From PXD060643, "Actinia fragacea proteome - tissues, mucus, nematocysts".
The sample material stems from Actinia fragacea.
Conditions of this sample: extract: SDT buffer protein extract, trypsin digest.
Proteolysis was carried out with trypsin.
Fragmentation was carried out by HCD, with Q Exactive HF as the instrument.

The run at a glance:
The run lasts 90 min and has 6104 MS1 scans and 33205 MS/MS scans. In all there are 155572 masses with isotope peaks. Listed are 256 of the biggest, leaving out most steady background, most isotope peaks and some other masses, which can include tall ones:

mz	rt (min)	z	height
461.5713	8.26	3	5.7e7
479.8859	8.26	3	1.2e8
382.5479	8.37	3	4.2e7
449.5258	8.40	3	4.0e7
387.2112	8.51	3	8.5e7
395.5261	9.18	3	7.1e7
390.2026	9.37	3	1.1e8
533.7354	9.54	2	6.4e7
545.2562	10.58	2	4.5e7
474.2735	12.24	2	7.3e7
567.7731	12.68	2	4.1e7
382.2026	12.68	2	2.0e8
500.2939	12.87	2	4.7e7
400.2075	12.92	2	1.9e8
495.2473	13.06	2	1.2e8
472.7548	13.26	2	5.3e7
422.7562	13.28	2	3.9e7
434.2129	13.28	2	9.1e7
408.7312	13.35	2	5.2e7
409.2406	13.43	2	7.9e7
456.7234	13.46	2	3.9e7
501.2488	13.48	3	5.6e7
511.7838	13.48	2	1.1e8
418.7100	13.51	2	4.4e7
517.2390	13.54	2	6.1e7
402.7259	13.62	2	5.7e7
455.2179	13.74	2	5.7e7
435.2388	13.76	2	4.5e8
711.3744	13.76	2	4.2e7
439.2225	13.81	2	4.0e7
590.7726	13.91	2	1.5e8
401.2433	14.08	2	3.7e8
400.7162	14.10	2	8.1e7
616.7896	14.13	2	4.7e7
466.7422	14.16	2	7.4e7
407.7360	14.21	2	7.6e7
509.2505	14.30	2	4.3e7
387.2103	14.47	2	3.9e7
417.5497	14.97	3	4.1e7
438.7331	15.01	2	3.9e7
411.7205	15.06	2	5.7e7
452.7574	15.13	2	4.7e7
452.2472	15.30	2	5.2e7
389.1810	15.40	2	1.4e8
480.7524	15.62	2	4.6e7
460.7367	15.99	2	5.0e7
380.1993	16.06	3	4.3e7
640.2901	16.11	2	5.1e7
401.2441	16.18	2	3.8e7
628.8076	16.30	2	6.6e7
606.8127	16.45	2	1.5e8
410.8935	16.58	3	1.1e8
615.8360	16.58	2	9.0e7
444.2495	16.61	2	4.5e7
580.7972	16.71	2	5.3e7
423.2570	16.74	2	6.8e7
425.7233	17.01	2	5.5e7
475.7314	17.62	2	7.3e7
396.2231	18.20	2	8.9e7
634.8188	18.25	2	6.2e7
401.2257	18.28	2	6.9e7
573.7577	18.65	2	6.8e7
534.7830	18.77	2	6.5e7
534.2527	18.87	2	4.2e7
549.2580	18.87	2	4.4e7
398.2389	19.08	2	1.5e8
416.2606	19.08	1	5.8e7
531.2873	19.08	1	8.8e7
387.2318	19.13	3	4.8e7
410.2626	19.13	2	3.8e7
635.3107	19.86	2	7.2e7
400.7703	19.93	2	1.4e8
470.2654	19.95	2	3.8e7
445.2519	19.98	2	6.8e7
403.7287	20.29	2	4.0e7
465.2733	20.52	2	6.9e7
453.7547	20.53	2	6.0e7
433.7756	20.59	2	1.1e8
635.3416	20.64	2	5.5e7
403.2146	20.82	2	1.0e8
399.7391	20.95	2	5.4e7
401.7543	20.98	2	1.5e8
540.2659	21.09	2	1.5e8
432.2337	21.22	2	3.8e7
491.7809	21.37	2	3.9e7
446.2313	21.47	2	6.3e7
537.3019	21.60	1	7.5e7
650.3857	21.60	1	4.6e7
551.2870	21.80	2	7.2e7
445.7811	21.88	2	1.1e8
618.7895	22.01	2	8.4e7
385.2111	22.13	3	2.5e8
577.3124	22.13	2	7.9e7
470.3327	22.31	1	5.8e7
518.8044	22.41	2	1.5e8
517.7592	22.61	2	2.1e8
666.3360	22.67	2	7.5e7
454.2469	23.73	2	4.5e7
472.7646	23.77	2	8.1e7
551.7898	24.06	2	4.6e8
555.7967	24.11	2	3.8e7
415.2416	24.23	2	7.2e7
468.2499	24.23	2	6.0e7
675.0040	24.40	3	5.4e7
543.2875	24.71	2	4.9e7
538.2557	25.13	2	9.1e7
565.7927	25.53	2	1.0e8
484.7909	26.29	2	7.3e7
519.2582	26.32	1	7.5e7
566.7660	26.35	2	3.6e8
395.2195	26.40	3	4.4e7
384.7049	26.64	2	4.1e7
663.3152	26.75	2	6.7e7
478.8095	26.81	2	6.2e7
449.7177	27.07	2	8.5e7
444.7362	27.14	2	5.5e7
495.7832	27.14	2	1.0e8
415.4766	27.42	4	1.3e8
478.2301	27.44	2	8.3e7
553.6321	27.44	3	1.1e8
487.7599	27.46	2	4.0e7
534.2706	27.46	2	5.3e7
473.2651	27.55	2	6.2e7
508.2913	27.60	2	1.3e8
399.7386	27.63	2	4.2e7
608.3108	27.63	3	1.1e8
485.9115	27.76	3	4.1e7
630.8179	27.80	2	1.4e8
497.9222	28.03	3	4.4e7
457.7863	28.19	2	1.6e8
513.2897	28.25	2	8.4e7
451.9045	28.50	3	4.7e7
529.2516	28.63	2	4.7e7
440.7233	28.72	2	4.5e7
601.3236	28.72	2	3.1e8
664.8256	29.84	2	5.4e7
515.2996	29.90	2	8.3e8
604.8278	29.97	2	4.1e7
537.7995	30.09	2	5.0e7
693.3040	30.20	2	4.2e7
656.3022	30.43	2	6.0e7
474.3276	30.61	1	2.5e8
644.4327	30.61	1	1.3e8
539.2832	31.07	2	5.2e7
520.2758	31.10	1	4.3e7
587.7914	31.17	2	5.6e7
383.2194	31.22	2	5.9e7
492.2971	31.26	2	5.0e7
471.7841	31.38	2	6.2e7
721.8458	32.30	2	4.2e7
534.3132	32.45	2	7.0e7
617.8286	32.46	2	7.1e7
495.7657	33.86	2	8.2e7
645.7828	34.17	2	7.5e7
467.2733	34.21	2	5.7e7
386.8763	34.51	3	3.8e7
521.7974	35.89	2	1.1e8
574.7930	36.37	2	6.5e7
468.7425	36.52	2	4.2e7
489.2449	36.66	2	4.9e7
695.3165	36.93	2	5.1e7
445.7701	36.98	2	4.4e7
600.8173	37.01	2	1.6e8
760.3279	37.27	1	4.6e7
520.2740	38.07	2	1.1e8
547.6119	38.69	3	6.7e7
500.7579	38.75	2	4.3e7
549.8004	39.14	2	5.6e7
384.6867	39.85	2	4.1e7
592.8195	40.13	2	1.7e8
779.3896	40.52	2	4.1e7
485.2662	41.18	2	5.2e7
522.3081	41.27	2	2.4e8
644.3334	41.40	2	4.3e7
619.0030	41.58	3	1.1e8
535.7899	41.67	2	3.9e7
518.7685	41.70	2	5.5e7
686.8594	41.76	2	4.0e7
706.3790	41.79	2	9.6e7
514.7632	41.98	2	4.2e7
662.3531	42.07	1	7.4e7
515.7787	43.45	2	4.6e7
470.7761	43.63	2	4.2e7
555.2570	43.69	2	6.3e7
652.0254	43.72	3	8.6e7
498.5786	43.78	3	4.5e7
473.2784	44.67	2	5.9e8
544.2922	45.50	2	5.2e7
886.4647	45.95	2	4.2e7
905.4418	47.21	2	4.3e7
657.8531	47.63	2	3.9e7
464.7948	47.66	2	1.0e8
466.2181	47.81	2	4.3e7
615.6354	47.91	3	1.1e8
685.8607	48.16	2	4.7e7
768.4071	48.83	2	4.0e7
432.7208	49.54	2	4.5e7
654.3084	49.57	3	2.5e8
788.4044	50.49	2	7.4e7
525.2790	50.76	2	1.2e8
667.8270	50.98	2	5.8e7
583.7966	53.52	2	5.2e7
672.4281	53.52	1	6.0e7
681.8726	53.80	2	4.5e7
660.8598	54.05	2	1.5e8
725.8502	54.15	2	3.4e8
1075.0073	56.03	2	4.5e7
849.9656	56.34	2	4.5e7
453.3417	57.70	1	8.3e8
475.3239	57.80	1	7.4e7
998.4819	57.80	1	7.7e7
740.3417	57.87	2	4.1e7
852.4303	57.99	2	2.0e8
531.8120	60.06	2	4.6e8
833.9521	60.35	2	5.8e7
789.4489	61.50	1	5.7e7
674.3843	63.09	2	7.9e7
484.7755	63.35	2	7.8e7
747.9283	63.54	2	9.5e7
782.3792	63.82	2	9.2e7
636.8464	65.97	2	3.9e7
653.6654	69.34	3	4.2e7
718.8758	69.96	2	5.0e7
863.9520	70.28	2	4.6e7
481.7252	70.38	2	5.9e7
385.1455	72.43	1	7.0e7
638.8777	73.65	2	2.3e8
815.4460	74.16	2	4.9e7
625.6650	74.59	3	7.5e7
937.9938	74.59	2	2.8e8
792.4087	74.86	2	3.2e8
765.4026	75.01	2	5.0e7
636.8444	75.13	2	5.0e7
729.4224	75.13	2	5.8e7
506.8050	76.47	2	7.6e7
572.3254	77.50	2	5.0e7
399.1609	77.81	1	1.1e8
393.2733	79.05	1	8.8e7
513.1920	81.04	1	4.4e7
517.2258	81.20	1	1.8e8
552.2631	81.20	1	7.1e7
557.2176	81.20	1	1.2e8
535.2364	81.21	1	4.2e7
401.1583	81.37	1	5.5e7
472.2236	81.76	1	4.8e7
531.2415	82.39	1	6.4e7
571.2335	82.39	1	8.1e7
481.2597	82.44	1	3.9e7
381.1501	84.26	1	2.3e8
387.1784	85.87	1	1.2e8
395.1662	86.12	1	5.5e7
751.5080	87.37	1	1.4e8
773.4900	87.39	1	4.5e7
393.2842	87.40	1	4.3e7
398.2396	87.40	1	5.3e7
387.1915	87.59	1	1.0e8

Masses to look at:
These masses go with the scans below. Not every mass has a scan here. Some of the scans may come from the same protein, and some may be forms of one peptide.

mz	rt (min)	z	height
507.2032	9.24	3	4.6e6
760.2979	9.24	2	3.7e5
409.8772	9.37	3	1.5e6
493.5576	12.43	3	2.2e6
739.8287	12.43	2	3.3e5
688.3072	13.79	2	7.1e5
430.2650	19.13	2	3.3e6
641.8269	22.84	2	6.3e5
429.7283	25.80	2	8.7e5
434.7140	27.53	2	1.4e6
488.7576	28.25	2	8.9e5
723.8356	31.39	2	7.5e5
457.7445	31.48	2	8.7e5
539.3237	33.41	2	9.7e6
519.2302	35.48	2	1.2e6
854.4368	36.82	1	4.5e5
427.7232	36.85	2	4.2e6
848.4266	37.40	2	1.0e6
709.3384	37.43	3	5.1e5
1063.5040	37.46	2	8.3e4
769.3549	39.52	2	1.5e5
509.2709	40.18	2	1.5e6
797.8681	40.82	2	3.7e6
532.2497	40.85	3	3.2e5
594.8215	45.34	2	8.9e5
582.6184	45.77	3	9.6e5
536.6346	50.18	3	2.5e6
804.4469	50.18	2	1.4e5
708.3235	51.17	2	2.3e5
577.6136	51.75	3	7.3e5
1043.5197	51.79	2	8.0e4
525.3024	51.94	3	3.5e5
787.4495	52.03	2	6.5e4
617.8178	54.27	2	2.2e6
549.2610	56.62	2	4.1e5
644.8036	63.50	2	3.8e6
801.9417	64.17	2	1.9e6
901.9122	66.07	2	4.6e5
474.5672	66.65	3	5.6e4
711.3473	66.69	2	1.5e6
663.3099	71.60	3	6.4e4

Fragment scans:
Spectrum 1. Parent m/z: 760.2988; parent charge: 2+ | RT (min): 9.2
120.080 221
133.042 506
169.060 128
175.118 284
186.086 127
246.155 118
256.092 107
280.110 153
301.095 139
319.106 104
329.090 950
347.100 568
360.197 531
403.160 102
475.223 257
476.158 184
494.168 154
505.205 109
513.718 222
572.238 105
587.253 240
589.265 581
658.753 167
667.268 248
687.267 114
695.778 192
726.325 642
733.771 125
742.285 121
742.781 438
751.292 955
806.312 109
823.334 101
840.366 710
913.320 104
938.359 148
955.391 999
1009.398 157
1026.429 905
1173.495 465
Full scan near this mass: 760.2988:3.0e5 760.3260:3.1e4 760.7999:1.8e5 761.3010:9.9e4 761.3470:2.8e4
Peptide: EGC(cam)FADNHNDNAR (confidence 0.99)
Protein: Uncharacterized protein LOC116288607 (LOC116288607, A0A6P8HF99, Actinia tenebrosa)
Explained peaks: 175.118 y1+, 246.155 y2+, 360.197 y3+, 475.223 y4+, 589.265 y5+, 726.325 y6+, 840.366 y7+, 955.391 y8+, 1026.429 y9+, 513.718 y9++, 1173.495 y10+, 587.253 y10++, 667.268 y11++, 695.778 y12++, 347.100 b3+, 494.168 b4+, 572.238 y5-NH3+, 823.334 y7-NH3+, 938.359 y8-NH3+, 1009.398 y9-NH3+, 505.205 y9-NH3++, 658.753 y11-NH3++, 687.267 y12-NH3++, 169.060 b2-H2O+, 329.090 b3-H2O+, 476.158 b4-H2O+, 913.320 b8-H2O+, 319.106 a3+, 751.292 precursor-H2O++, 186.086 int NA, 120.080 imm. F, 133.042 imm. C(cam)

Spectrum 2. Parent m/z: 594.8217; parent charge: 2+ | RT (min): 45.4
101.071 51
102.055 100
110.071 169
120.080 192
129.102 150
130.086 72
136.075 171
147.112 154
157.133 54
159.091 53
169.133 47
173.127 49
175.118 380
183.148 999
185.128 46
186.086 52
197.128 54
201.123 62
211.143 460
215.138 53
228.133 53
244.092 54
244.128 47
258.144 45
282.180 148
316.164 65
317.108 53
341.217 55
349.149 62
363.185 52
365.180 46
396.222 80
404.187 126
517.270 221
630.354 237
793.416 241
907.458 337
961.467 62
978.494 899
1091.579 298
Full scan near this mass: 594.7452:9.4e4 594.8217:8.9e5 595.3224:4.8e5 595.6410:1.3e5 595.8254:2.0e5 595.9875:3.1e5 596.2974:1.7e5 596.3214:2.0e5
Peptide: PLANYLLNDR (confidence 0.99)
Protein: Uncharacterized protein LOC116288607 (LOC116288607, A0A6P8HF99, Actinia tenebrosa)
Explained peaks: 175.118 y1+, 404.187 y3+, 517.270 y4+, 630.354 y5+, 793.416 y6+, 907.458 y7+, 978.494 y8+, 1091.579 y9+, 211.143 b2+, 282.180 b3+, 396.222 b4+, 961.467 y8-NH3+, 183.148 a2+, 157.133 int LA-CO, 185.128 int LA, 186.086 int AN, 228.133 int LN, 341.217 int LLN, 349.149 int ANY, 136.075 imm. Y

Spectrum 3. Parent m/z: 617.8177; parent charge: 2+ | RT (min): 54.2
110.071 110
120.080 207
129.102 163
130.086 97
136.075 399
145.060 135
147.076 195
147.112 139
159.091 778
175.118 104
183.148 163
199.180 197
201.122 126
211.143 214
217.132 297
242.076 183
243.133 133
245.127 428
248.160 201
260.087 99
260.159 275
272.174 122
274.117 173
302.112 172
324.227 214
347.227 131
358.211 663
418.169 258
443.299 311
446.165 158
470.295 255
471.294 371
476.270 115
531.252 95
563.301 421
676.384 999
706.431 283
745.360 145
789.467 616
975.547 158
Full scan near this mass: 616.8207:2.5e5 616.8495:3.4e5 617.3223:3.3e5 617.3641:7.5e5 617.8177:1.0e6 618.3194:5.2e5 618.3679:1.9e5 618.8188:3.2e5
Peptide: GSDWIISEVTK (confidence 0.99)
Protein: NADH dehydrogenase [ubiquinone] flavoprotein 1, mitochondrial (LOC116304682, A0A6P8ITQ9, Actinia tenebrosa)
Explained peaks: 147.112 y1+, 248.160 y2+, 347.227 y3+, 476.270 y4+, 563.301 y5+, 676.384 y6+, 789.467 y7+, 975.547 y8+, 145.060 b2+, 260.087 b3+, 446.165 b4+, 129.102 y1-H2O+, 130.086 y1-NH3+, 242.076 b3-H2O+, 418.169 a4+, 201.122 int IS, 274.117 int DW-CO, 302.112 int DW, 159.091 imm. W

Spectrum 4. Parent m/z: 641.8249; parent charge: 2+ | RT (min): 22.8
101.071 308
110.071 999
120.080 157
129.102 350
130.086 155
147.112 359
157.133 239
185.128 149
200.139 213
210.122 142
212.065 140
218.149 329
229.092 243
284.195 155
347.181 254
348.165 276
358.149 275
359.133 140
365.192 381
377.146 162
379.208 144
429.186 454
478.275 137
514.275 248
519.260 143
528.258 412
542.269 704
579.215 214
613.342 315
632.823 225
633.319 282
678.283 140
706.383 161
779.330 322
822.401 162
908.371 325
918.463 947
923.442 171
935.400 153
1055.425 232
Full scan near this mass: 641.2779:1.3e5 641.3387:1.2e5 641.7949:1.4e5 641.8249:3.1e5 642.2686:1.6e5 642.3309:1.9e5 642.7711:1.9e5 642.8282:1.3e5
Peptide: QVHPDFGNGIAK (confidence 0.90)
Protein: Catalase (LOC116300772, A0A6P8IFP3, Actinia tenebrosa)
Explained peaks: 147.112 y1+, 218.149 y2+, 706.383 y7+, 918.463 y9+, 365.192 b3+, 129.102 y1-H2O+, 130.086 y1-NH3+, 519.260 y10-H2O++, 210.122 b2-H2O+, 347.181 b3-H2O+, 348.165 b3-NH3+, 935.400 b9-NH3+, 101.071 a1+, 200.139 a2+, 632.823 precursor-H2O++, 633.319 precursor-NH3++, 157.133 int IA-CO, 185.128 int IA, 229.092 int GNG, 110.071 imm. H, 120.080 imm. F

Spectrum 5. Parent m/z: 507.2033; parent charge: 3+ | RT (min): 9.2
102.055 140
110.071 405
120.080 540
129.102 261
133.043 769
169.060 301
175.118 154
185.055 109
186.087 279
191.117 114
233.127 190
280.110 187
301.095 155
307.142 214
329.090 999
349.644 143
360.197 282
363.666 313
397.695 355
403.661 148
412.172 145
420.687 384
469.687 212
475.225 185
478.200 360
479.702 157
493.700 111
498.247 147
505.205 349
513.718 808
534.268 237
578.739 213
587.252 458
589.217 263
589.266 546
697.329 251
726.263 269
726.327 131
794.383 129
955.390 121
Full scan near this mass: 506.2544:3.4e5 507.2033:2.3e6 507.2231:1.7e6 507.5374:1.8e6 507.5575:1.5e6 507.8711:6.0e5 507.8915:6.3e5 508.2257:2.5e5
The same neutral mass as scan 1, at another charge and at about the same time. Shared peaks include scan 1's y1+, y3+, y4+, y5+, y6+, y8+, y9++ and y10++.
Peptide: EGC(cam)FADNHNDNAR (confidence 0.99)
Protein: Uncharacterized protein LOC116288607 (LOC116288607, A0A6P8HF99, Actinia tenebrosa)
Explained peaks: 175.118 y1+, 360.197 y3+, 475.225 y4+, 589.266 y5+, 726.327 y6+, 363.666 y6++, 420.687 y7++, 955.390 y8+, 478.200 y8++, 513.718 y9++, 587.252 y10++, 412.172 y7-NH3++, 469.687 y8-NH3++, 505.205 y9-NH3++, 578.739 y10-NH3++, 169.060 b2-H2O+, 329.090 b3-H2O+, 102.055 a1+, 186.087 int NA, 110.071 imm. H, 120.080 imm. F, 133.043 imm. C(cam)

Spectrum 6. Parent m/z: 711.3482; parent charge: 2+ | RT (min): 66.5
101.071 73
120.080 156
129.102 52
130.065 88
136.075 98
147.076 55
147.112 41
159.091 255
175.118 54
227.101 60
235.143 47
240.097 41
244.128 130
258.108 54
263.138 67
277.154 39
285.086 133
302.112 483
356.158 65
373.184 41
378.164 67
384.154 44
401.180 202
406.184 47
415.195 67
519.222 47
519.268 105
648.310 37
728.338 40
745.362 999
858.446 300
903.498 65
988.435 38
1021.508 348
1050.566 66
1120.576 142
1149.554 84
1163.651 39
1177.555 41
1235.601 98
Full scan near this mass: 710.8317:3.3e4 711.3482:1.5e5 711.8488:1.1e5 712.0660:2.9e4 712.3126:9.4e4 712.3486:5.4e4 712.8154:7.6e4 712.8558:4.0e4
Peptide: WDVYLPELAC(cam)R (confidence 0.99)
Protein: Uncharacterized protein LOC116288607 (LOC116288607, A0A6P8HF99, Actinia tenebrosa)
Explained peaks: 175.118 y1+, 406.184 y3+, 519.268 y4+, 648.310 y5+, 745.362 y6+, 373.184 y6++, 858.446 y7+, 1021.508 y8+, 1120.576 y9+, 1235.601 y10+, 302.112 b2+, 401.180 b3+, 728.338 y6-NH3+, 227.101 int PE, 235.143 int VY-CO, 263.138 int VY, 277.154 int YL, 378.164 int DVY, 136.075 imm. Y, 159.091 imm. W

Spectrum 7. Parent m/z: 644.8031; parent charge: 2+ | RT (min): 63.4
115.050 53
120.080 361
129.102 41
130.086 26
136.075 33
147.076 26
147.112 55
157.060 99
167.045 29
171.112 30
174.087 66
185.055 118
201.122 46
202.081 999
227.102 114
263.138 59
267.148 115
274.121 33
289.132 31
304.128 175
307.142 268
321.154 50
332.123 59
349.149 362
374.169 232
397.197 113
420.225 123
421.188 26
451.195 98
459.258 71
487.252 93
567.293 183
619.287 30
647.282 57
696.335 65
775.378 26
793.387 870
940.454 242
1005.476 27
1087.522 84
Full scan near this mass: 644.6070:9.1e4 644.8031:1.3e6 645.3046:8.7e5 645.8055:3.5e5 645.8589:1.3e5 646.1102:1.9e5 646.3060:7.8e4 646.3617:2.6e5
Peptide: SNFFPEFLC(cam)K (confidence 0.99)
Protein: Uncharacterized protein LOC116288607 (LOC116288607, A0A6P8HF99, Actinia tenebrosa)
Explained peaks: 147.112 y1+, 307.142 y2+, 420.225 y3+, 567.293 y4+, 696.335 y5+, 793.387 y6+, 397.197 y6++, 940.454 y7+, 1087.522 y8+, 202.081 b2+, 349.149 b3+, 129.102 y1-H2O+, 130.086 y1-NH3+, 289.132 y2-H2O+, 775.378 y6-H2O+, 185.055 b2-NH3+, 332.123 b3-NH3+, 174.087 a2+, 321.154 a3+, 227.102 int PE, 274.121 int LC(cam), 374.169 int FPE, 421.188 int FLC(cam), 487.252 int PEFL, 647.282 int PEFLC(cam), 120.080 imm. F

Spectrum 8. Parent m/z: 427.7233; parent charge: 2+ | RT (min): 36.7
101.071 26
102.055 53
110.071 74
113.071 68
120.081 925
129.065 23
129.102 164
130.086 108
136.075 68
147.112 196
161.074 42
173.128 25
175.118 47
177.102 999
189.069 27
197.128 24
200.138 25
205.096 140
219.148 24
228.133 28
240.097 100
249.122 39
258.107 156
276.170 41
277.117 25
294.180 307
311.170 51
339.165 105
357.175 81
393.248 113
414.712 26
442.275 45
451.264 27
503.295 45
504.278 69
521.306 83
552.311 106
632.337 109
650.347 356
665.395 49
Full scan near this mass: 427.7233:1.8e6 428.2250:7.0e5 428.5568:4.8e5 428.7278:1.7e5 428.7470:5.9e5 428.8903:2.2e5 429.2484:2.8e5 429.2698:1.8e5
Peptide: GFEQVFK (confidence 0.99)
Protein: Glutamate dehydrogenase (LOC116301251, A0A6P8IH17, Actinia tenebrosa)
Explained peaks: 147.112 y1+, 294.180 y2+, 393.248 y3+, 521.306 y4+, 650.347 y5+, 205.096 b2+, 129.102 y1-H2O+, 130.086 y1-NH3+, 276.170 y2-H2O+, 503.295 y4-H2O+, 504.278 y4-NH3+, 632.337 y5-H2O+, 177.102 a2+, 200.138 int QV-CO, 228.133 int QV, 240.097 int EQ-H2O, 249.122 int FE-CO, 258.107 int EQ, 277.117 int FE, 339.165 int EQV-H2O, 357.175 int EQV, 101.071 imm. Q, 102.055 imm. E, 120.081 imm. F

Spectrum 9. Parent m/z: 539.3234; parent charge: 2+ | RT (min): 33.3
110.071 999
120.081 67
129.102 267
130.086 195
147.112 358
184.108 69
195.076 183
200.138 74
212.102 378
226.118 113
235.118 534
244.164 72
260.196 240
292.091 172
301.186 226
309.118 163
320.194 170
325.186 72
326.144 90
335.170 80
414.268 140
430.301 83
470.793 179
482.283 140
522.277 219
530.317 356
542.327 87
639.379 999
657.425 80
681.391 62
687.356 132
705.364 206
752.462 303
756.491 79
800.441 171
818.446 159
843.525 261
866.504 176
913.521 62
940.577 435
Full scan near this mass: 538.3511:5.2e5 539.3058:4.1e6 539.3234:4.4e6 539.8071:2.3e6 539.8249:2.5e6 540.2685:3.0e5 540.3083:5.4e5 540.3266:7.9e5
Peptide: HPSVNLGILK (confidence 0.99)
Protein: Glutamate dehydrogenase (LOC116301251, A0A6P8IH17, Actinia tenebrosa)
Explained peaks: 147.112 y1+, 260.196 y2+, 430.301 y4+, 657.425 y6+, 756.491 y7+, 843.525 y8+, 940.577 y9+, 470.793 y9++, 235.118 b2+, 705.364 b7+, 818.446 b8+, 129.102 y1-H2O+, 130.086 y1-NH3+, 687.356 b7-H2O+, 800.441 b8-H2O+, 913.521 b9-H2O+, 530.317 precursor-H2O++, 110.071 imm. H

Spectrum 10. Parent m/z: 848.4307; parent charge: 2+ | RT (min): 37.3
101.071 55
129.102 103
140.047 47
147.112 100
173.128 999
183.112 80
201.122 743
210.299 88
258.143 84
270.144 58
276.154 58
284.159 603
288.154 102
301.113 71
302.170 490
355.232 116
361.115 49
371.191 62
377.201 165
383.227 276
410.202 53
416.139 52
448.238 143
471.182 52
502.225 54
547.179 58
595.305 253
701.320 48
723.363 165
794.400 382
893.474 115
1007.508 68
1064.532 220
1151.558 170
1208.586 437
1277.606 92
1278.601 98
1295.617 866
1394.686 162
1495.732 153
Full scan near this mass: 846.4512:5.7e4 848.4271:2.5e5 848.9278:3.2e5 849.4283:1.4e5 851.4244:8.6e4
Peptide: TVTVSGSGNVAQFATEK (confidence 0.99)
Protein: Glutamate dehydrogenase (LOC116301251, A0A6P8IH17, Actinia tenebrosa)
Explained peaks: 147.112 y1+, 276.154 y2+, 377.201 y3+, 448.238 y4+, 595.305 y5+, 723.363 y6+, 794.400 y7+, 893.474 y8+, 1007.508 y9+, 1064.532 y10+, 1151.558 y11+, 1208.586 y12+, 1295.617 y13+, 1394.686 y14+, 1495.732 y15+, 201.122 b2+, 302.170 b3+, 129.102 y1-H2O+, 258.143 y2-H2O+, 1277.606 y13-H2O+, 1278.601 y13-NH3+, 183.112 b2-H2O+, 284.159 b3-H2O+, 383.227 b4-H2O+, 173.128 a2+, 270.144 int TVS-H2O, 288.154 int TVS, 101.071 imm. Q

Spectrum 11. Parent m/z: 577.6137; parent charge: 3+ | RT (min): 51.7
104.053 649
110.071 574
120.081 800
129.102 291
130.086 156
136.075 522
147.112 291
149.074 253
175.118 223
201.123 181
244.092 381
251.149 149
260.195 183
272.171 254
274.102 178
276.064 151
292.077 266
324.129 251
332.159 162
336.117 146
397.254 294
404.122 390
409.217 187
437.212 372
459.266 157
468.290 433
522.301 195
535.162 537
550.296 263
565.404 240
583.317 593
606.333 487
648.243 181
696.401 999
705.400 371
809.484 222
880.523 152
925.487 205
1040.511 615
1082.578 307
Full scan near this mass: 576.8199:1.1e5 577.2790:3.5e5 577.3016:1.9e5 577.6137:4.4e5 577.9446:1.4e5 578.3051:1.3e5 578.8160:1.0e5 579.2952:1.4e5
Peptide: unknown

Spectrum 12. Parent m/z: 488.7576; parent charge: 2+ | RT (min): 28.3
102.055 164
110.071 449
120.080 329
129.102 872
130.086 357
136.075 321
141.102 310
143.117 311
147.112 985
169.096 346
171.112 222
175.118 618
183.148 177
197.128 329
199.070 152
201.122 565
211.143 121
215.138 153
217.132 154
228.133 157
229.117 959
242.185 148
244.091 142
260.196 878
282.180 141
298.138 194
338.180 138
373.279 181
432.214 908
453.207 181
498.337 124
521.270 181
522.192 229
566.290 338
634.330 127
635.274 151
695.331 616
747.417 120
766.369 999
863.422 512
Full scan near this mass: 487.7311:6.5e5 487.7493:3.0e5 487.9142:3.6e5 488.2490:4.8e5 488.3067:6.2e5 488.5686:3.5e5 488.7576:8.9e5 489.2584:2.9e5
Peptide: IPAEIYDR (confidence 0.99)
Protein: Programmed cell death protein 10-like (LOC116303032, A0A6P8IPP4, Actinia tenebrosa)
Explained peaks: 175.118 y1+, 453.207 y3+, 566.290 y4+, 695.331 y5+, 766.369 y6+, 863.422 y7+, 432.214 y7++, 211.143 b2+, 282.180 b3+, 183.148 a2+, 298.138 int PAE, 102.055 imm. E, 136.075 imm. Y

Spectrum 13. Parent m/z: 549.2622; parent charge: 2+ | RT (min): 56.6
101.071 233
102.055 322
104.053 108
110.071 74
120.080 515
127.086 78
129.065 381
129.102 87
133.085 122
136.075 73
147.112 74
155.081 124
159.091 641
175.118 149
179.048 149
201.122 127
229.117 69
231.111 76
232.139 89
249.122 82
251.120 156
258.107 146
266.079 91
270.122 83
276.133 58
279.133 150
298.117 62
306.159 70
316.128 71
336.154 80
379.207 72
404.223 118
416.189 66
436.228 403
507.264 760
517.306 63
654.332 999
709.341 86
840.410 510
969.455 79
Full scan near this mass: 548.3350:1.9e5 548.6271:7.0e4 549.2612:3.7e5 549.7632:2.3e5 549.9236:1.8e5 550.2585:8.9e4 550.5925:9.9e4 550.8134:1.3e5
Peptide: GAEWFAGFGR (confidence 0.99)
Protein: NADH dehydrogenase [ubiquinone] flavoprotein 1, mitochondrial (LOC116304682, A0A6P8ITQ9, Actinia tenebrosa)
Explained peaks: 175.118 y1+, 232.139 y2+, 379.207 y3+, 436.228 y4+, 507.264 y5+, 654.332 y6+, 840.410 y7+, 969.455 y8+, 129.065 b2+, 258.107 b3+, 101.071 a2+, 276.133 int FAG, 298.117 int EW-H2O, 316.128 int EW, 102.055 imm. E, 120.080 imm. F, 159.091 imm. W

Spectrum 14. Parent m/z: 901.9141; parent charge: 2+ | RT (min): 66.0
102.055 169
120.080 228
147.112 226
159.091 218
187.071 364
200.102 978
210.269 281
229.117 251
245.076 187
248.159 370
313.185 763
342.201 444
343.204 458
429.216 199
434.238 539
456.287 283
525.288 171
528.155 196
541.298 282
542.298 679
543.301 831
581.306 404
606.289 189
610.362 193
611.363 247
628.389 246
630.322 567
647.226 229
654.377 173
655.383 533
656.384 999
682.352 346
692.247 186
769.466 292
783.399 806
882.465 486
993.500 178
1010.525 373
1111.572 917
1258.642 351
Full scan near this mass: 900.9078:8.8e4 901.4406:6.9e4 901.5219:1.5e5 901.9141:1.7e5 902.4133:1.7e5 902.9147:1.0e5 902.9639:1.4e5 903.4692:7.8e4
Peptide: ADEDNFTQVTTFWTK (confidence 0.99)
Protein: Catalase (LOC116300772, A0A6P8IFP3, Actinia tenebrosa)
Explained peaks: 147.112 y1+, 248.159 y2+, 434.238 y3+, 581.306 y4+, 682.352 y5+, 783.399 y6+, 882.465 y7+, 1010.525 y8+, 1111.572 y9+, 1258.642 y10+, 187.071 b2+, 692.247 b6+, 993.500 y8-NH3+, 528.155 b5-NH3+, 102.055 imm. E, 120.080 imm. F, 159.091 imm. W

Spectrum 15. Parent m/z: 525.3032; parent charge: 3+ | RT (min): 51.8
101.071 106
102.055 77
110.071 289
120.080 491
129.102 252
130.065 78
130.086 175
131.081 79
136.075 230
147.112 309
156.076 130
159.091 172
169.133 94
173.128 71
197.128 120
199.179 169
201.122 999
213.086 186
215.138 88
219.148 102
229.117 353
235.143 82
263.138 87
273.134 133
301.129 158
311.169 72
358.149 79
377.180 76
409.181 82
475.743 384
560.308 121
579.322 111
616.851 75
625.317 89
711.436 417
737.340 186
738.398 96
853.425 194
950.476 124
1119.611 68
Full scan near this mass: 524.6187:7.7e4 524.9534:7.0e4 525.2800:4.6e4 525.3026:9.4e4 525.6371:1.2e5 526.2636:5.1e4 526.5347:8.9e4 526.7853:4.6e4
Peptide: DILIN(deam)GVHPPAVTVK (confidence 0.85); another sequence or form (confidence 0.15)
Protein: arginine--tRNA ligase (LOC116289578, A0A6P8HB84, Actinia tenebrosa)
Explained peaks: 147.112 y1+, 711.436 y7+, 1119.611 y11+, 560.308 y11++, 616.851 y12++, 229.117 b2+, 129.102 y1-H2O+, 130.086 y1-NH3+, 215.138 y4-NH3++, 201.122 a2+, 409.181 int N(deam)GVH, 110.071 imm. H

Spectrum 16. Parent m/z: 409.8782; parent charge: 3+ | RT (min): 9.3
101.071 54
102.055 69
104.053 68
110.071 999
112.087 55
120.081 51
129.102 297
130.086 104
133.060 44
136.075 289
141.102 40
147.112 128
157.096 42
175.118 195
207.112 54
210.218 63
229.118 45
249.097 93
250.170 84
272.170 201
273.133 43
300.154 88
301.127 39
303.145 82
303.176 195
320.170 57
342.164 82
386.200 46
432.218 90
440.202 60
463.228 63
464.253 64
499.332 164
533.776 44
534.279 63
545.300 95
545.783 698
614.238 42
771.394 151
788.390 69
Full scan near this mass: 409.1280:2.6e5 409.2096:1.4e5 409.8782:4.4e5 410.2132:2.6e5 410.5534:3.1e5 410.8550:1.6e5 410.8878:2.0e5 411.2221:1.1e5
Peptide: HYRPEIEQR (confidence 0.99)
Protein: NADH dehydrogenase [ubiquinone] flavoprotein 1, mitochondrial (LOC116304682, A0A6P8ITQ9, Actinia tenebrosa)
Explained peaks: 175.118 y1+, 303.176 y2+, 432.218 y3+, 545.300 y4+, 771.394 y6+, 386.200 y6++, 464.253 y7++, 545.783 y8++, 301.127 b2+, 229.118 b3++, 342.164 b5++, 463.228 b7++, 440.202 b3-NH3+, 273.133 a2+, 320.170 int YR, 101.071 imm. Q, 102.055 imm. E, 110.071 imm. H, 112.087 imm. R-NH3, 136.075 imm. Y

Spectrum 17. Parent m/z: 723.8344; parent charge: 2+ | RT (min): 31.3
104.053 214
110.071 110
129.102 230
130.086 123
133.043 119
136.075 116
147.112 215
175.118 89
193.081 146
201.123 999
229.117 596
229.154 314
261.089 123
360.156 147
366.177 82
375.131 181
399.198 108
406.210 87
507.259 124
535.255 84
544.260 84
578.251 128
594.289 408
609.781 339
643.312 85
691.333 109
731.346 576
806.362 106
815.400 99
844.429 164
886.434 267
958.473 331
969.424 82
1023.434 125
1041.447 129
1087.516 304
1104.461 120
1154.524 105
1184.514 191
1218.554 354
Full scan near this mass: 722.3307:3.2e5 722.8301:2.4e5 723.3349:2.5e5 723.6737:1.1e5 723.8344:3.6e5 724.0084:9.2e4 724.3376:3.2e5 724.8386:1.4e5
Peptide: DIMENIHSTC(cam)VK (confidence 0.99)
Protein: Glutamate dehydrogenase (LOC116301251, A0A6P8IH17, Actinia tenebrosa)
Explained peaks: 147.112 y1+, 406.210 y3+, 507.259 y4+, 594.289 y5+, 731.346 y6+, 366.177 y6++, 844.429 y7+, 958.473 y8+, 1087.516 y9+, 544.260 y9++, 1218.554 y10+, 609.781 y10++, 229.117 b2+, 360.156 b3+, 129.102 y1-H2O+, 130.086 y1-NH3+, 229.154 y2-NH3+, 535.255 y9-H2O++, 201.123 a2+, 261.089 int ME, 375.131 int MEN, 104.053 imm. M, 110.071 imm. H, 133.043 imm. C(cam)

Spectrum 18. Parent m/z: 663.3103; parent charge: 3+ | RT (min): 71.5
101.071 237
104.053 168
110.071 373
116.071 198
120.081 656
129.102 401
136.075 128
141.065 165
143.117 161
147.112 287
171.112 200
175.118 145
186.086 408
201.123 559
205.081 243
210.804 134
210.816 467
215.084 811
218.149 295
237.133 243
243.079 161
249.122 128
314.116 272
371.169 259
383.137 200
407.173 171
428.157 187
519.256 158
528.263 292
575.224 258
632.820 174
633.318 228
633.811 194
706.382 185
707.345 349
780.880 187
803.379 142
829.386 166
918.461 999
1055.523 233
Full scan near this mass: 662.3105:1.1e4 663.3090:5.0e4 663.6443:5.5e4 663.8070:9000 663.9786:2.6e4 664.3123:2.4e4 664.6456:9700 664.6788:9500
Compared with scan 4, the neutral mass is about 705.27 Da heavier. The peaks in common include scan 4's y1+, y2+, y7+ and y9+.
Peptide: C(pyrocam)VANFMQVHPDFGNGIAK (confidence 0.75); another sequence or form (confidence 0.25)
Protein: Catalase (LOC116300772, A0A6P8IFP3, Actinia tenebrosa), if the peptide is right
Explained peaks: 147.112 y1+, 218.149 y2+, 706.382 y7+, 918.461 y9+, 1055.523 y10+, 528.263 y10++, 707.345 y13++, 780.880 y14++, 243.079 b2+, 314.116 b3+, 428.157 b4+, 575.224 b5+, 129.102 y1-H2O+, 201.123 y2-NH3+, 519.256 y10-H2O++, 632.820 y12-H2O++, 633.318 y12-NH3++, 829.386 y15-NH3++, 215.084 a2+, 143.117 int VA-CO, 171.112 int VA, 186.086 int AN, 237.133 int VH, 407.173 int FMQ, 101.071 imm. Q, 104.053 imm. M, 110.071 imm. H, 120.081 imm. F

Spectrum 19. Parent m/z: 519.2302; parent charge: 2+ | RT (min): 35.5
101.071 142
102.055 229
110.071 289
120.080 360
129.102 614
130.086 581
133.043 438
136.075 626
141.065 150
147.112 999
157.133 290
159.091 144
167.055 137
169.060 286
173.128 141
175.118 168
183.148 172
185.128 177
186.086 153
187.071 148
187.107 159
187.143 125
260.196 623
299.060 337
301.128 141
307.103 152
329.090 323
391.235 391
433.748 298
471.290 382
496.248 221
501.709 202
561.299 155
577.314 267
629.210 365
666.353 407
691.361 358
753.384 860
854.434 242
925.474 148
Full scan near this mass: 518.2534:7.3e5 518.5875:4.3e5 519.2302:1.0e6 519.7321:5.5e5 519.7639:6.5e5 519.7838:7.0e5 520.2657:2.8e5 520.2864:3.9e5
Peptide: EGC(cam)NWMLK (confidence 0.99)
Protein: NADH dehydrogenase [ubiquinone] flavoprotein 1, mitochondrial (LOC116304682, A0A6P8ITQ9, Actinia tenebrosa)
Explained peaks: 147.112 y1+, 260.196 y2+, 391.235 y3+, 577.314 y4+, 691.361 y5+, 187.071 b2+, 129.102 y1-H2O+, 130.086 y1-NH3+, 169.060 b2-H2O+, 329.090 b3-H2O+, 629.210 b5-H2O+, 102.055 a1+, 133.043 imm. C(cam), 159.091 imm. W

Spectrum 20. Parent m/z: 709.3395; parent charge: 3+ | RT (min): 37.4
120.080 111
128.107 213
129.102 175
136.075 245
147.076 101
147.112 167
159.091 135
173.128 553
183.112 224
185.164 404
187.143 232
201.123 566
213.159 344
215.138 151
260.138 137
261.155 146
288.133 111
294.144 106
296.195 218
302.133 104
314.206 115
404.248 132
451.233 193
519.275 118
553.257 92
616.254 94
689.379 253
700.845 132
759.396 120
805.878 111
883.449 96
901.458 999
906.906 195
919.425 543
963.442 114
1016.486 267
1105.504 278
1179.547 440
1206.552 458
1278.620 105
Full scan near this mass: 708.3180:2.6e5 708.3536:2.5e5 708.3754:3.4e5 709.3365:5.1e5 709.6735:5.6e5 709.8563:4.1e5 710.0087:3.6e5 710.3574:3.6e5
Peptide: VTLSDSSGTVYDPDGIDKEK (confidence 0.99)
Protein: Glutamate dehydrogenase (LOC116301251, A0A6P8IH17, Actinia tenebrosa)
Explained peaks: 147.112 y1+, 404.248 y3+, 519.275 y4+, 260.138 y4++, 689.379 y6+, 901.458 y8+, 451.233 y8++, 1016.486 y9+, 1179.547 y10+, 1278.620 y11+, 805.878 y15++, 906.906 y17++, 963.442 y18++, 201.123 b2+, 314.206 b3+, 129.102 y1-H2O+, 883.449 y8-H2O+, 183.112 b2-H2O+, 296.195 b3-H2O+, 173.128 a2+, 187.143 int TL-CO, 215.138 int TL, 136.075 imm. Y

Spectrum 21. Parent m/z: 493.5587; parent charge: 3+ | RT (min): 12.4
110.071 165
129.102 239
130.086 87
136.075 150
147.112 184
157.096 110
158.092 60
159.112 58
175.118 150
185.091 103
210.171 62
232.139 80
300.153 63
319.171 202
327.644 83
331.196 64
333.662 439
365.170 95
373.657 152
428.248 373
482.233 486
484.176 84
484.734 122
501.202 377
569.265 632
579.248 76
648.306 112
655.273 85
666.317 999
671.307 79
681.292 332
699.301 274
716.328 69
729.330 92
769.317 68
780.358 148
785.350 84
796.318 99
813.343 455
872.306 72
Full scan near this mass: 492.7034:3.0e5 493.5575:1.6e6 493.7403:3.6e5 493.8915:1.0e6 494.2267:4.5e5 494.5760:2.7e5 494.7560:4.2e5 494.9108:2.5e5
Peptide: NDRDPTNPSYSGR (confidence 0.99)
Protein: Uncharacterized protein LOC116288607 (LOC116288607, A0A6P8HF99, Actinia tenebrosa)
Explained peaks: 175.118 y1+, 232.139 y2+, 319.171 y3+, 482.233 y4+, 569.265 y5+, 666.317 y6+, 333.662 y6++, 780.358 y7+, 365.170 y10+++, 501.202 b4+, 699.301 b6+, 813.343 b7+, 158.092 y1-NH3+, 648.306 y6-H2O+, 484.176 b4-NH3+, 681.292 b6-H2O+, 796.318 b7-NH3+, 671.307 a6+, 785.350 a7+, 157.096 int PS-CO, 185.091 int PS, 136.075 imm. Y

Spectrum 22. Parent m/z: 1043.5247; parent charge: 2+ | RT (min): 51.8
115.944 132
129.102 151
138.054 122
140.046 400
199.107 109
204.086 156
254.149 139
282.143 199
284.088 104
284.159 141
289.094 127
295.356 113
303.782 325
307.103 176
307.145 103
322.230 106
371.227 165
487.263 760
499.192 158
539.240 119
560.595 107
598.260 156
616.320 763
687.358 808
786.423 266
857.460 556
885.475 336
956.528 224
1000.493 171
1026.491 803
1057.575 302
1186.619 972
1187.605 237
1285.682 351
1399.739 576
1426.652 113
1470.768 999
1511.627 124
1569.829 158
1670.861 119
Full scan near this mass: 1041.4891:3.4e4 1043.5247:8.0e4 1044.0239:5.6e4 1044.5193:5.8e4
Peptide: GC(cam)PTTVANVETVAVAPAIC(cam)R (confidence 0.99)
Protein: NADH dehydrogenase [ubiquinone] flavoprotein 1, mitochondrial (LOC116304682, A0A6P8ITQ9, Actinia tenebrosa)
Explained peaks: 616.320 y5+, 687.358 y6+, 786.423 y7+, 857.460 y8+, 956.528 y9+, 1057.575 y10+, 1186.619 y11+, 1285.682 y12+, 1399.739 y13+, 1470.768 y14+, 1569.829 y15+, 1670.861 y16+, 499.192 b5-H2O+, 598.260 b6-H2O+, 199.107 int PT, 371.227 int TVAV

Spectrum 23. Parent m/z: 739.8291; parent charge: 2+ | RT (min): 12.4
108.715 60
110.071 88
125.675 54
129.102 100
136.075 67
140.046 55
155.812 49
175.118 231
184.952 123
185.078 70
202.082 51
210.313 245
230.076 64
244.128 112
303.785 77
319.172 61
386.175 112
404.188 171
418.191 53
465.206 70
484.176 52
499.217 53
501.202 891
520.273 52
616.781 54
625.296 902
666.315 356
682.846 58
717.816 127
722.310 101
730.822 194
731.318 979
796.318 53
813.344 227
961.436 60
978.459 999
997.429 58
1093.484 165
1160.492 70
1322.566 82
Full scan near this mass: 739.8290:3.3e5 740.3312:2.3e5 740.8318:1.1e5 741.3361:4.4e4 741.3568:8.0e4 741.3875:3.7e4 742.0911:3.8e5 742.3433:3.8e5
The same neutral mass as scan 21, at another charge and at about the same time. Shared peaks include that scan's b4+, b7+, y1+, y3+ and y6+.
Peptide: NDRDPTNPSYSGR (confidence 0.99)
Protein: Uncharacterized protein LOC116288607 (LOC116288607, A0A6P8HF99, Actinia tenebrosa)
Explained peaks: 175.118 y1+, 319.172 y3+, 666.315 y6+, 978.459 y9+, 1093.484 y10+, 625.296 y11++, 230.076 b2+, 386.175 b3+, 501.202 b4+, 813.344 b7+, 997.429 b9+, 499.217 b9++, 1160.492 b10+, 465.206 y4-NH3+, 961.436 y9-NH3+, 616.781 y11-NH3++, 484.176 b4-NH3+, 796.318 b7-NH3+, 202.082 a2+, 730.822 precursor-H2O++, 731.318 precursor-NH3++, 136.075 imm. Y

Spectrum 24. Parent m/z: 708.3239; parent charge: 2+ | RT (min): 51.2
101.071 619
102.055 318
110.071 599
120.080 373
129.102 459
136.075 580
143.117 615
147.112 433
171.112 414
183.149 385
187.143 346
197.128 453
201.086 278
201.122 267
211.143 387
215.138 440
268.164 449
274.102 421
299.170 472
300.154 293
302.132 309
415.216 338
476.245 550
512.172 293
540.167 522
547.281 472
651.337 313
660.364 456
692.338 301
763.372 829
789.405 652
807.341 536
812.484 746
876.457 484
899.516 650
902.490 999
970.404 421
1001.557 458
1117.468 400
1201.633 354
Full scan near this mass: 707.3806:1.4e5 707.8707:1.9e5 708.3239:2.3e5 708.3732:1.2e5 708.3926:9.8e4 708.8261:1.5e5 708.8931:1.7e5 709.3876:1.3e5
Peptide: GIQFYGEC(cam)WAGK (confidence 0.90)
Protein: Uncharacterized protein LOC116288607 (LOC116288607, A0A6P8HF99, Actinia tenebrosa)
Explained peaks: 147.112 y1+, 807.341 y7+, 970.404 y8+, 1117.468 y9+, 171.112 b2+, 299.170 b3+, 129.102 y1-H2O+, 143.117 a2+, 101.071 imm. Q, 102.055 imm. E, 120.080 imm. F, 136.075 imm. Y

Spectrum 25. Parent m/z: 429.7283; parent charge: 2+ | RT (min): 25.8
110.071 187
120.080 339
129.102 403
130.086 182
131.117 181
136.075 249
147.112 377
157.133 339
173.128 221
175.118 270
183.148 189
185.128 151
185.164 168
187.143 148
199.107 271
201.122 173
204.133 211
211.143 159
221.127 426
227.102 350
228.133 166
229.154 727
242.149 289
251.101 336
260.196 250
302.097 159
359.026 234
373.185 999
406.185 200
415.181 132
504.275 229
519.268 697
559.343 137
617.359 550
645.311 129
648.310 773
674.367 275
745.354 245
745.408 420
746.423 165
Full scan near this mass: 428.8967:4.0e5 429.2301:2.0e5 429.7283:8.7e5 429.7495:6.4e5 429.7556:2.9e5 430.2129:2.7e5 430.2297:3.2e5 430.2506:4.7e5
Compared with scan 6, the neutral mass is about 563.24 Da lighter. Shared peaks include that scan's y1+, y3+, y4+, y5+ and y6++.
Peptide: LPELAC(cam)R (confidence 0.99)
Protein: Uncharacterized protein LOC116288607 (LOC116288607, A0A6P8HF99, Actinia tenebrosa)
Explained peaks: 175.118 y1+, 406.185 y3+, 519.268 y4+, 648.310 y5+, 373.185 y6++, 211.143 b2+, 183.148 a2+

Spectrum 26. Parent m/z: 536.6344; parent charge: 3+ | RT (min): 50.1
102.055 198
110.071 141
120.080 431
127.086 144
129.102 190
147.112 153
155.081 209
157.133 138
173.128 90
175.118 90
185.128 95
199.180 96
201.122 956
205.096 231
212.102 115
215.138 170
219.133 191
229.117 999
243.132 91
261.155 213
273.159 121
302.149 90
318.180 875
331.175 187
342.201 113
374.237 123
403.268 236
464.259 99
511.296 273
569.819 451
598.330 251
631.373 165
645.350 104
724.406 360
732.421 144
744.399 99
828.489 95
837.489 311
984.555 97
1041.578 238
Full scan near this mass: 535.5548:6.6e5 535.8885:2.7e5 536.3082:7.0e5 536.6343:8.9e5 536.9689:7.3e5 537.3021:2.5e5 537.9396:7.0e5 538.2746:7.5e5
Peptide: VEIAGPGFINVHLNK (confidence 0.99)
Protein: arginine--tRNA ligase (LOC116289578, A0A6P8HB84, Actinia tenebrosa)
Explained peaks: 147.112 y1+, 261.155 y2+, 374.237 y3+, 511.296 y4+, 724.406 y6+, 837.489 y7+, 984.555 y8+, 1041.578 y9+, 569.819 y10++, 598.330 y11++, 229.117 b2+, 342.201 b3+, 129.102 y1-H2O+, 201.122 a2+, 127.086 int GP-CO, 155.081 int GP, 157.133 int IA-CO, 185.128 int IA, 205.096 int GF, 212.102 int GPG, 215.138 int EI-CO, 243.132 int EI, 302.149 int PGF, 318.180 int GFI, 464.259 int INVH, 102.055 imm. E, 110.071 imm. H, 120.080 imm. F

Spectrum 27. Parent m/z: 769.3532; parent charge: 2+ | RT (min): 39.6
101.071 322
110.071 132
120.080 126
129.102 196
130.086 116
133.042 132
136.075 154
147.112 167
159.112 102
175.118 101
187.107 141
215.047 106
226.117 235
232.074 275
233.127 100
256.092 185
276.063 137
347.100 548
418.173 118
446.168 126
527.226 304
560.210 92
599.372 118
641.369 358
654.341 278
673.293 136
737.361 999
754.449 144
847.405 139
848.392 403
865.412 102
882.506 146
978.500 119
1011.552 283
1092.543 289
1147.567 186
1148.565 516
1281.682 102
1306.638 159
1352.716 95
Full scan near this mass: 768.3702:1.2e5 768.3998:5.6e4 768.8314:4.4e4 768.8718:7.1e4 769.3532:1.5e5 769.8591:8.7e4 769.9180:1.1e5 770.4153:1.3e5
Peptide: AC(cam)DVNIQPIGC(cam)YK (confidence 0.90)
Protein: Uncharacterized protein LOC116288607 (LOC116288607, A0A6P8HF99, Actinia tenebrosa)
Explained peaks: 147.112 y1+, 527.226 y4+, 737.361 y6+, 865.412 y7+, 978.500 y8+, 1092.543 y9+, 1306.638 y11+, 232.074 b2+, 347.100 b3+, 446.168 b4+, 560.210 b5+, 673.293 b6+, 129.102 y1-H2O+, 130.086 y1-NH3+, 848.392 y7-NH3+, 418.173 a4+, 226.117 int QP, 276.063 int C(cam)D, 101.071 imm. Q, 133.042 imm. C(cam), 136.075 imm. Y

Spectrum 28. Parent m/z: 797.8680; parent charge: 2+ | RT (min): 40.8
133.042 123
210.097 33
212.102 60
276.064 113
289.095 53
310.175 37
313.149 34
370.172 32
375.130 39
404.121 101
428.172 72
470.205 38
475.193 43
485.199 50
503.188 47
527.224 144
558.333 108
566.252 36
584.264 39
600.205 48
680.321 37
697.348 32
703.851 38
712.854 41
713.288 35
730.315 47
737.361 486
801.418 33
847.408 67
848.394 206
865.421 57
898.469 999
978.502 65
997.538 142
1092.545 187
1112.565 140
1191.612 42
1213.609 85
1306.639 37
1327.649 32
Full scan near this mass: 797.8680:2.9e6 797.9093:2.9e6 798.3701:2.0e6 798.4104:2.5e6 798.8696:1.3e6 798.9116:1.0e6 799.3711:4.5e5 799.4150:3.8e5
Compared with scan 27, the neutral mass is about 57.03 Da heavier. The peaks in common include that scan's y4+, y6+, y7+, y8+, y9+ and y11+. Shifted by that mass: that scan's b3+ to 404.121 (b4+ here), b4+ to 503.188 (b5+ here), b6+ to 730.315 (b7+ here).
Peptide: GAC(cam)DVNIQPIGC(cam)YK (confidence 0.99)
Protein: Uncharacterized protein LOC116288607 (LOC116288607, A0A6P8HF99, Actinia tenebrosa)
Explained peaks: 310.175 y2+, 470.205 y3+, 527.224 y4+, 737.361 y6+, 865.421 y7+, 978.502 y8+, 1092.545 y9+, 1191.612 y10+, 1306.639 y11+, 289.095 b3+, 404.121 b4+, 503.188 b5+, 730.315 b7+, 848.394 y7-NH3+, 600.205 b6-NH3+, 713.288 b7-NH3+, 475.193 a5+, 276.064 int C(cam)D, 375.130 int C(cam)DV, 133.042 imm. C(cam)

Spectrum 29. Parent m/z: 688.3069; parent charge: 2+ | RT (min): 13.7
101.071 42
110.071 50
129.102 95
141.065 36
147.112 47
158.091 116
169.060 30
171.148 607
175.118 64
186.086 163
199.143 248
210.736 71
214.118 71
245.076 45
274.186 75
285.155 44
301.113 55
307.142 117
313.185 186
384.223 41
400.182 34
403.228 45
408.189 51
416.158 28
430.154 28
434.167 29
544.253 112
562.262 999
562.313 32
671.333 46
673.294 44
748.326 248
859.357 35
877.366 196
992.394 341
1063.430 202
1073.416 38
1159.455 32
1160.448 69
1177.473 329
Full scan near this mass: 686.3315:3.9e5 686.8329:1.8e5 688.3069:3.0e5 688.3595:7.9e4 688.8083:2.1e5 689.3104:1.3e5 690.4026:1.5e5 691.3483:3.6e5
Peptide: VVNADEGEPGTC(cam)K (confidence 0.99)
Protein: NADH dehydrogenase [ubiquinone] flavoprotein 1, mitochondrial (LOC116304682, A0A6P8ITQ9, Actinia tenebrosa)
Explained peaks: 147.112 y1+, 307.142 y2+, 408.189 y3+, 562.262 y5+, 748.326 y7+, 877.366 y8+, 992.394 y9+, 1063.430 y10+, 1177.473 y11+, 199.143 b2+, 313.185 b3+, 384.223 b4+, 129.102 y1-H2O+, 544.253 y5-H2O+, 673.294 y6-H2O+, 859.357 y8-H2O+, 1159.455 y11-H2O+, 1160.448 y11-NH3+, 171.148 a2+, 158.091 int NA-CO, 186.086 int NA, 214.118 int VN, 245.076 int DE, 285.155 int VNA, 301.113 int NAD, 400.182 int VNAD, 416.158 int PGTC(cam), 430.154 int NADE

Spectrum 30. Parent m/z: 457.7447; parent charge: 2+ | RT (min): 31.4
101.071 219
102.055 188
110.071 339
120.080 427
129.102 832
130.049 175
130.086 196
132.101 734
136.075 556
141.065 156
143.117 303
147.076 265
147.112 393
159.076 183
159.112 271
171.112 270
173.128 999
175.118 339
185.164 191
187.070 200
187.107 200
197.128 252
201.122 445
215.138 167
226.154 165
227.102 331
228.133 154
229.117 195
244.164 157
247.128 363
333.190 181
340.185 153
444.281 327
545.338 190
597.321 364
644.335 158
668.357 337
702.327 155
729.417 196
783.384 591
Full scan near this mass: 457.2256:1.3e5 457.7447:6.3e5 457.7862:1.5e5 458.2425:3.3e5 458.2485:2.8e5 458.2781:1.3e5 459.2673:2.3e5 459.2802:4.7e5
Peptide: not identified

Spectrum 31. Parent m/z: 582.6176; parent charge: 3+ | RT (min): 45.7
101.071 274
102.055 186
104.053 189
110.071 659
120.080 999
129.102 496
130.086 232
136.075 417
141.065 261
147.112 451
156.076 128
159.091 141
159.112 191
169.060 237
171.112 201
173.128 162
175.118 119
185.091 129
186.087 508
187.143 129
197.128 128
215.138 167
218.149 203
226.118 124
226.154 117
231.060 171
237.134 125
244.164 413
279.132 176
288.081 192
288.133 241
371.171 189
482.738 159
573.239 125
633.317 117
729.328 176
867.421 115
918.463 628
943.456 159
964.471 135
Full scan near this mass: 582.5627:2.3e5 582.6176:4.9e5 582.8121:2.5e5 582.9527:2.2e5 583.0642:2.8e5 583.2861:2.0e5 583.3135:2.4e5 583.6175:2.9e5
Relative to scan 4, the neutral mass is about 463.20 Da heavier. The peaks in common include that scan's y1+, y2+ and y9+.
Peptide: ANFMQVHPDFGNGIAK (confidence 0.85); another sequence or form (confidence 0.15)
Protein: Catalase (LOC116300772, A0A6P8IFP3, Actinia tenebrosa)
Explained peaks: 147.112 y1+, 218.149 y2+, 918.463 y9+, 186.087 b2+, 129.102 y1-H2O+, 130.086 y1-NH3+, 633.317 y12-NH3++, 169.060 b2-NH3+, 171.112 int GI, 237.134 int VH, 101.071 imm. Q, 104.053 imm. M, 110.071 imm. H, 120.080 imm. F

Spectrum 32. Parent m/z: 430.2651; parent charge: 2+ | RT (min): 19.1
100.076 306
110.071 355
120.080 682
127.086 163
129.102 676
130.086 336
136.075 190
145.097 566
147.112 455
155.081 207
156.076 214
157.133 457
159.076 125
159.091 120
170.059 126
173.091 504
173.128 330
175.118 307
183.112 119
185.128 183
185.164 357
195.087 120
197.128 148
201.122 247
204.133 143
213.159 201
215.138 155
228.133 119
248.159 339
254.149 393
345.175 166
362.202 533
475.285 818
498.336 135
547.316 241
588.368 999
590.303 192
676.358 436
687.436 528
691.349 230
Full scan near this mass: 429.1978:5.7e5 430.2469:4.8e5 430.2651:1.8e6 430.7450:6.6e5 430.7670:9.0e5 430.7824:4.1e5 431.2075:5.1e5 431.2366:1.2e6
Peptide: ALSIINTK (confidence 0.60); SLALLQSK (confidence 0.35)
Another sequence also explains some of the peaks.
Protein: Reticulocalbin-3 (LOC116294186, A0A6P8HML1, Actinia tenebrosa), if the peptide is right
Explained peaks (best match): 147.112 y1+, 248.159 y2+, 362.202 y3+, 475.285 y4+, 588.368 y5+, 185.128 b2+, 129.102 y1-H2O+, 130.086 y1-NH3+, 345.175 y3-NH3+, 254.149 b3-H2O+, 157.133 a2+

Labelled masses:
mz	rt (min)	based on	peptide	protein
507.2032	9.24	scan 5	EGC(cam)FADNHNDNAR	Uncharacterized protein LOC116288607 (A0A6P8HF99)
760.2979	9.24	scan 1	EGC(cam)FADNHNDNAR	Uncharacterized protein LOC116288607 (A0A6P8HF99)
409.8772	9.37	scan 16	HYRPEIEQR	NADH dehydrogenase [ubiquinone] flavoprotein 1, mitochondrial (A0A6P8ITQ9)
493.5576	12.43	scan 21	NDRDPTNPSYSGR	Uncharacterized protein LOC116288607 (A0A6P8HF99)
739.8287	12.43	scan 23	NDRDPTNPSYSGR	Uncharacterized protein LOC116288607 (A0A6P8HF99)
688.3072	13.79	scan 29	VVNADEGEPGTC(cam)K	NADH dehydrogenase [ubiquinone] flavoprotein 1, mitochondrial (A0A6P8ITQ9)
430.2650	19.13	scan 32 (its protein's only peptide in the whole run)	ALSIINTK (uncertain)	Reticulocalbin-3 (A0A6P8HML1), if the peptide is right (rests on one peptide)
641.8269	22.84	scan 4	QVHPDFGNGIAK	Catalase (A0A6P8IFP3)
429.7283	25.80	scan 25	LPELAC(cam)R	Uncharacterized protein LOC116288607 (A0A6P8HF99)
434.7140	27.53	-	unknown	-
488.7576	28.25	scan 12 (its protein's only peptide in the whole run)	IPAEIYDR	Programmed cell death protein 10-like (A0A6P8IPP4) (rests on one peptide)
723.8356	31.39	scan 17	DIMENIHSTC(cam)VK	Glutamate dehydrogenase (A0A6P8IH17)
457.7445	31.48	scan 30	unknown	-
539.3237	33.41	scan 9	HPSVNLGILK	Glutamate dehydrogenase (A0A6P8IH17)
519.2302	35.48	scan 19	EGC(cam)NWMLK	NADH dehydrogenase [ubiquinone] flavoprotein 1, mitochondrial (A0A6P8ITQ9)
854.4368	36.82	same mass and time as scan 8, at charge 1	GFEQVFK	Glutamate dehydrogenase (A0A6P8IH17)
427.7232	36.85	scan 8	GFEQVFK	Glutamate dehydrogenase (A0A6P8IH17)
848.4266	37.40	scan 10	TVTVSGSGNVAQFATEK	Glutamate dehydrogenase (A0A6P8IH17)
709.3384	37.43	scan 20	VTLSDSSGTVYDPDGIDKEK	Glutamate dehydrogenase (A0A6P8IH17)
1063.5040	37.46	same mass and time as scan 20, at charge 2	VTLSDSSGTVYDPDGIDKEK	Glutamate dehydrogenase (A0A6P8IH17)
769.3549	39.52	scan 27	AC(cam)DVNIQPIGC(cam)YK	Uncharacterized protein LOC116288607 (A0A6P8HF99)
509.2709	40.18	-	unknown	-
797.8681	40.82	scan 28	GAC(cam)DVNIQPIGC(cam)YK	Uncharacterized protein LOC116288607 (A0A6P8HF99)
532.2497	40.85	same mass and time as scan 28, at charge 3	GAC(cam)DVNIQPIGC(cam)YK	Uncharacterized protein LOC116288607 (A0A6P8HF99)
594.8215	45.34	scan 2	PLANYLLNDR	Uncharacterized protein LOC116288607 (A0A6P8HF99)
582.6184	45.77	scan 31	ANFMQVHPDFGNGIAK	Catalase (A0A6P8IFP3)
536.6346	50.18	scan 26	VEIAGPGFINVHLNK	arginine--tRNA ligase (A0A6P8HB84)
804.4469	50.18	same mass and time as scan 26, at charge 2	VEIAGPGFINVHLNK	arginine--tRNA ligase (A0A6P8HB84)
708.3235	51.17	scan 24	GIQFYGEC(cam)WAGK	Uncharacterized protein LOC116288607 (A0A6P8HF99)
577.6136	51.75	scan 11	unknown	-
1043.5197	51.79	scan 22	GC(cam)PTTVANVETVAVAPAIC(cam)R	NADH dehydrogenase [ubiquinone] flavoprotein 1, mitochondrial (A0A6P8ITQ9)
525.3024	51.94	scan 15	DILIN(deam)GVHPPAVTVK	arginine--tRNA ligase (A0A6P8HB84)
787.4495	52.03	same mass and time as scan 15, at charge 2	DILIN(deam)GVHPPAVTVK	arginine--tRNA ligase (A0A6P8HB84)
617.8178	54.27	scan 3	GSDWIISEVTK	NADH dehydrogenase [ubiquinone] flavoprotein 1, mitochondrial (A0A6P8ITQ9)
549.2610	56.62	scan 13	GAEWFAGFGR	NADH dehydrogenase [ubiquinone] flavoprotein 1, mitochondrial (A0A6P8ITQ9)
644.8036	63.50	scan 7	SNFFPEFLC(cam)K	Uncharacterized protein LOC116288607 (A0A6P8HF99)
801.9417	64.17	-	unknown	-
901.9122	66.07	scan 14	ADEDNFTQVTTFWTK	Catalase (A0A6P8IFP3)
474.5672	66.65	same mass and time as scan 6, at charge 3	WDVYLPELAC(cam)R	Uncharacterized protein LOC116288607 (A0A6P8HF99)
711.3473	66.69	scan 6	WDVYLPELAC(cam)R	Uncharacterized protein LOC116288607 (A0A6P8HF99)
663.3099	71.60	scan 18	C(pyrocam)VANFMQVHPDFGNGIAK (uncertain)	Catalase (A0A6P8IFP3), if the peptide is right

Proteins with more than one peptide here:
- Scans 1, 2, 5, 6, 7, 21, 23, 24, 25, 27 and 28: 9 peptides of Uncharacterized protein LOC116288607 (LOC116288607, A0A6P8HF99, Actinia tenebrosa). These scans cover residues 100-111, 166-198, 205-215, 283-296 and 330-339 of its 431 residues.
- Scans 3, 13, 16, 19, 22 and 29: 6 peptides of NADH dehydrogenase [ubiquinone] flavoprotein 1, mitochondrial (LOC116304682, A0A6P8ITQ9, Actinia tenebrosa). These scans cover residues 83-93, 125-137, 248-267, 269-278, 398-405 and 452-460 of its 476 residues.
- Scans 4, 14 and 31: 3 peptides of Catalase (LOC116300772, A0A6P8IFP3, Actinia tenebrosa). These scans cover residues 431-445 and 476-491 of its 509 residues. Scan 18 may belong here too.
- Scans 8, 9, 10, 17 and 20: 5 peptides of Glutamate dehydrogenase (LOC116301251, A0A6P8IH17, Actinia tenebrosa). These scans cover residues 139-148, 151-157, 275-291, 300-319 and 445-456 of its 490 residues.
- Scans 15 and 26: 2 peptides of arginine--tRNA ligase (LOC116289578, A0A6P8HB84, Actinia tenebrosa). These scans cover residues 217-231 and 240-254 of its 723 residues.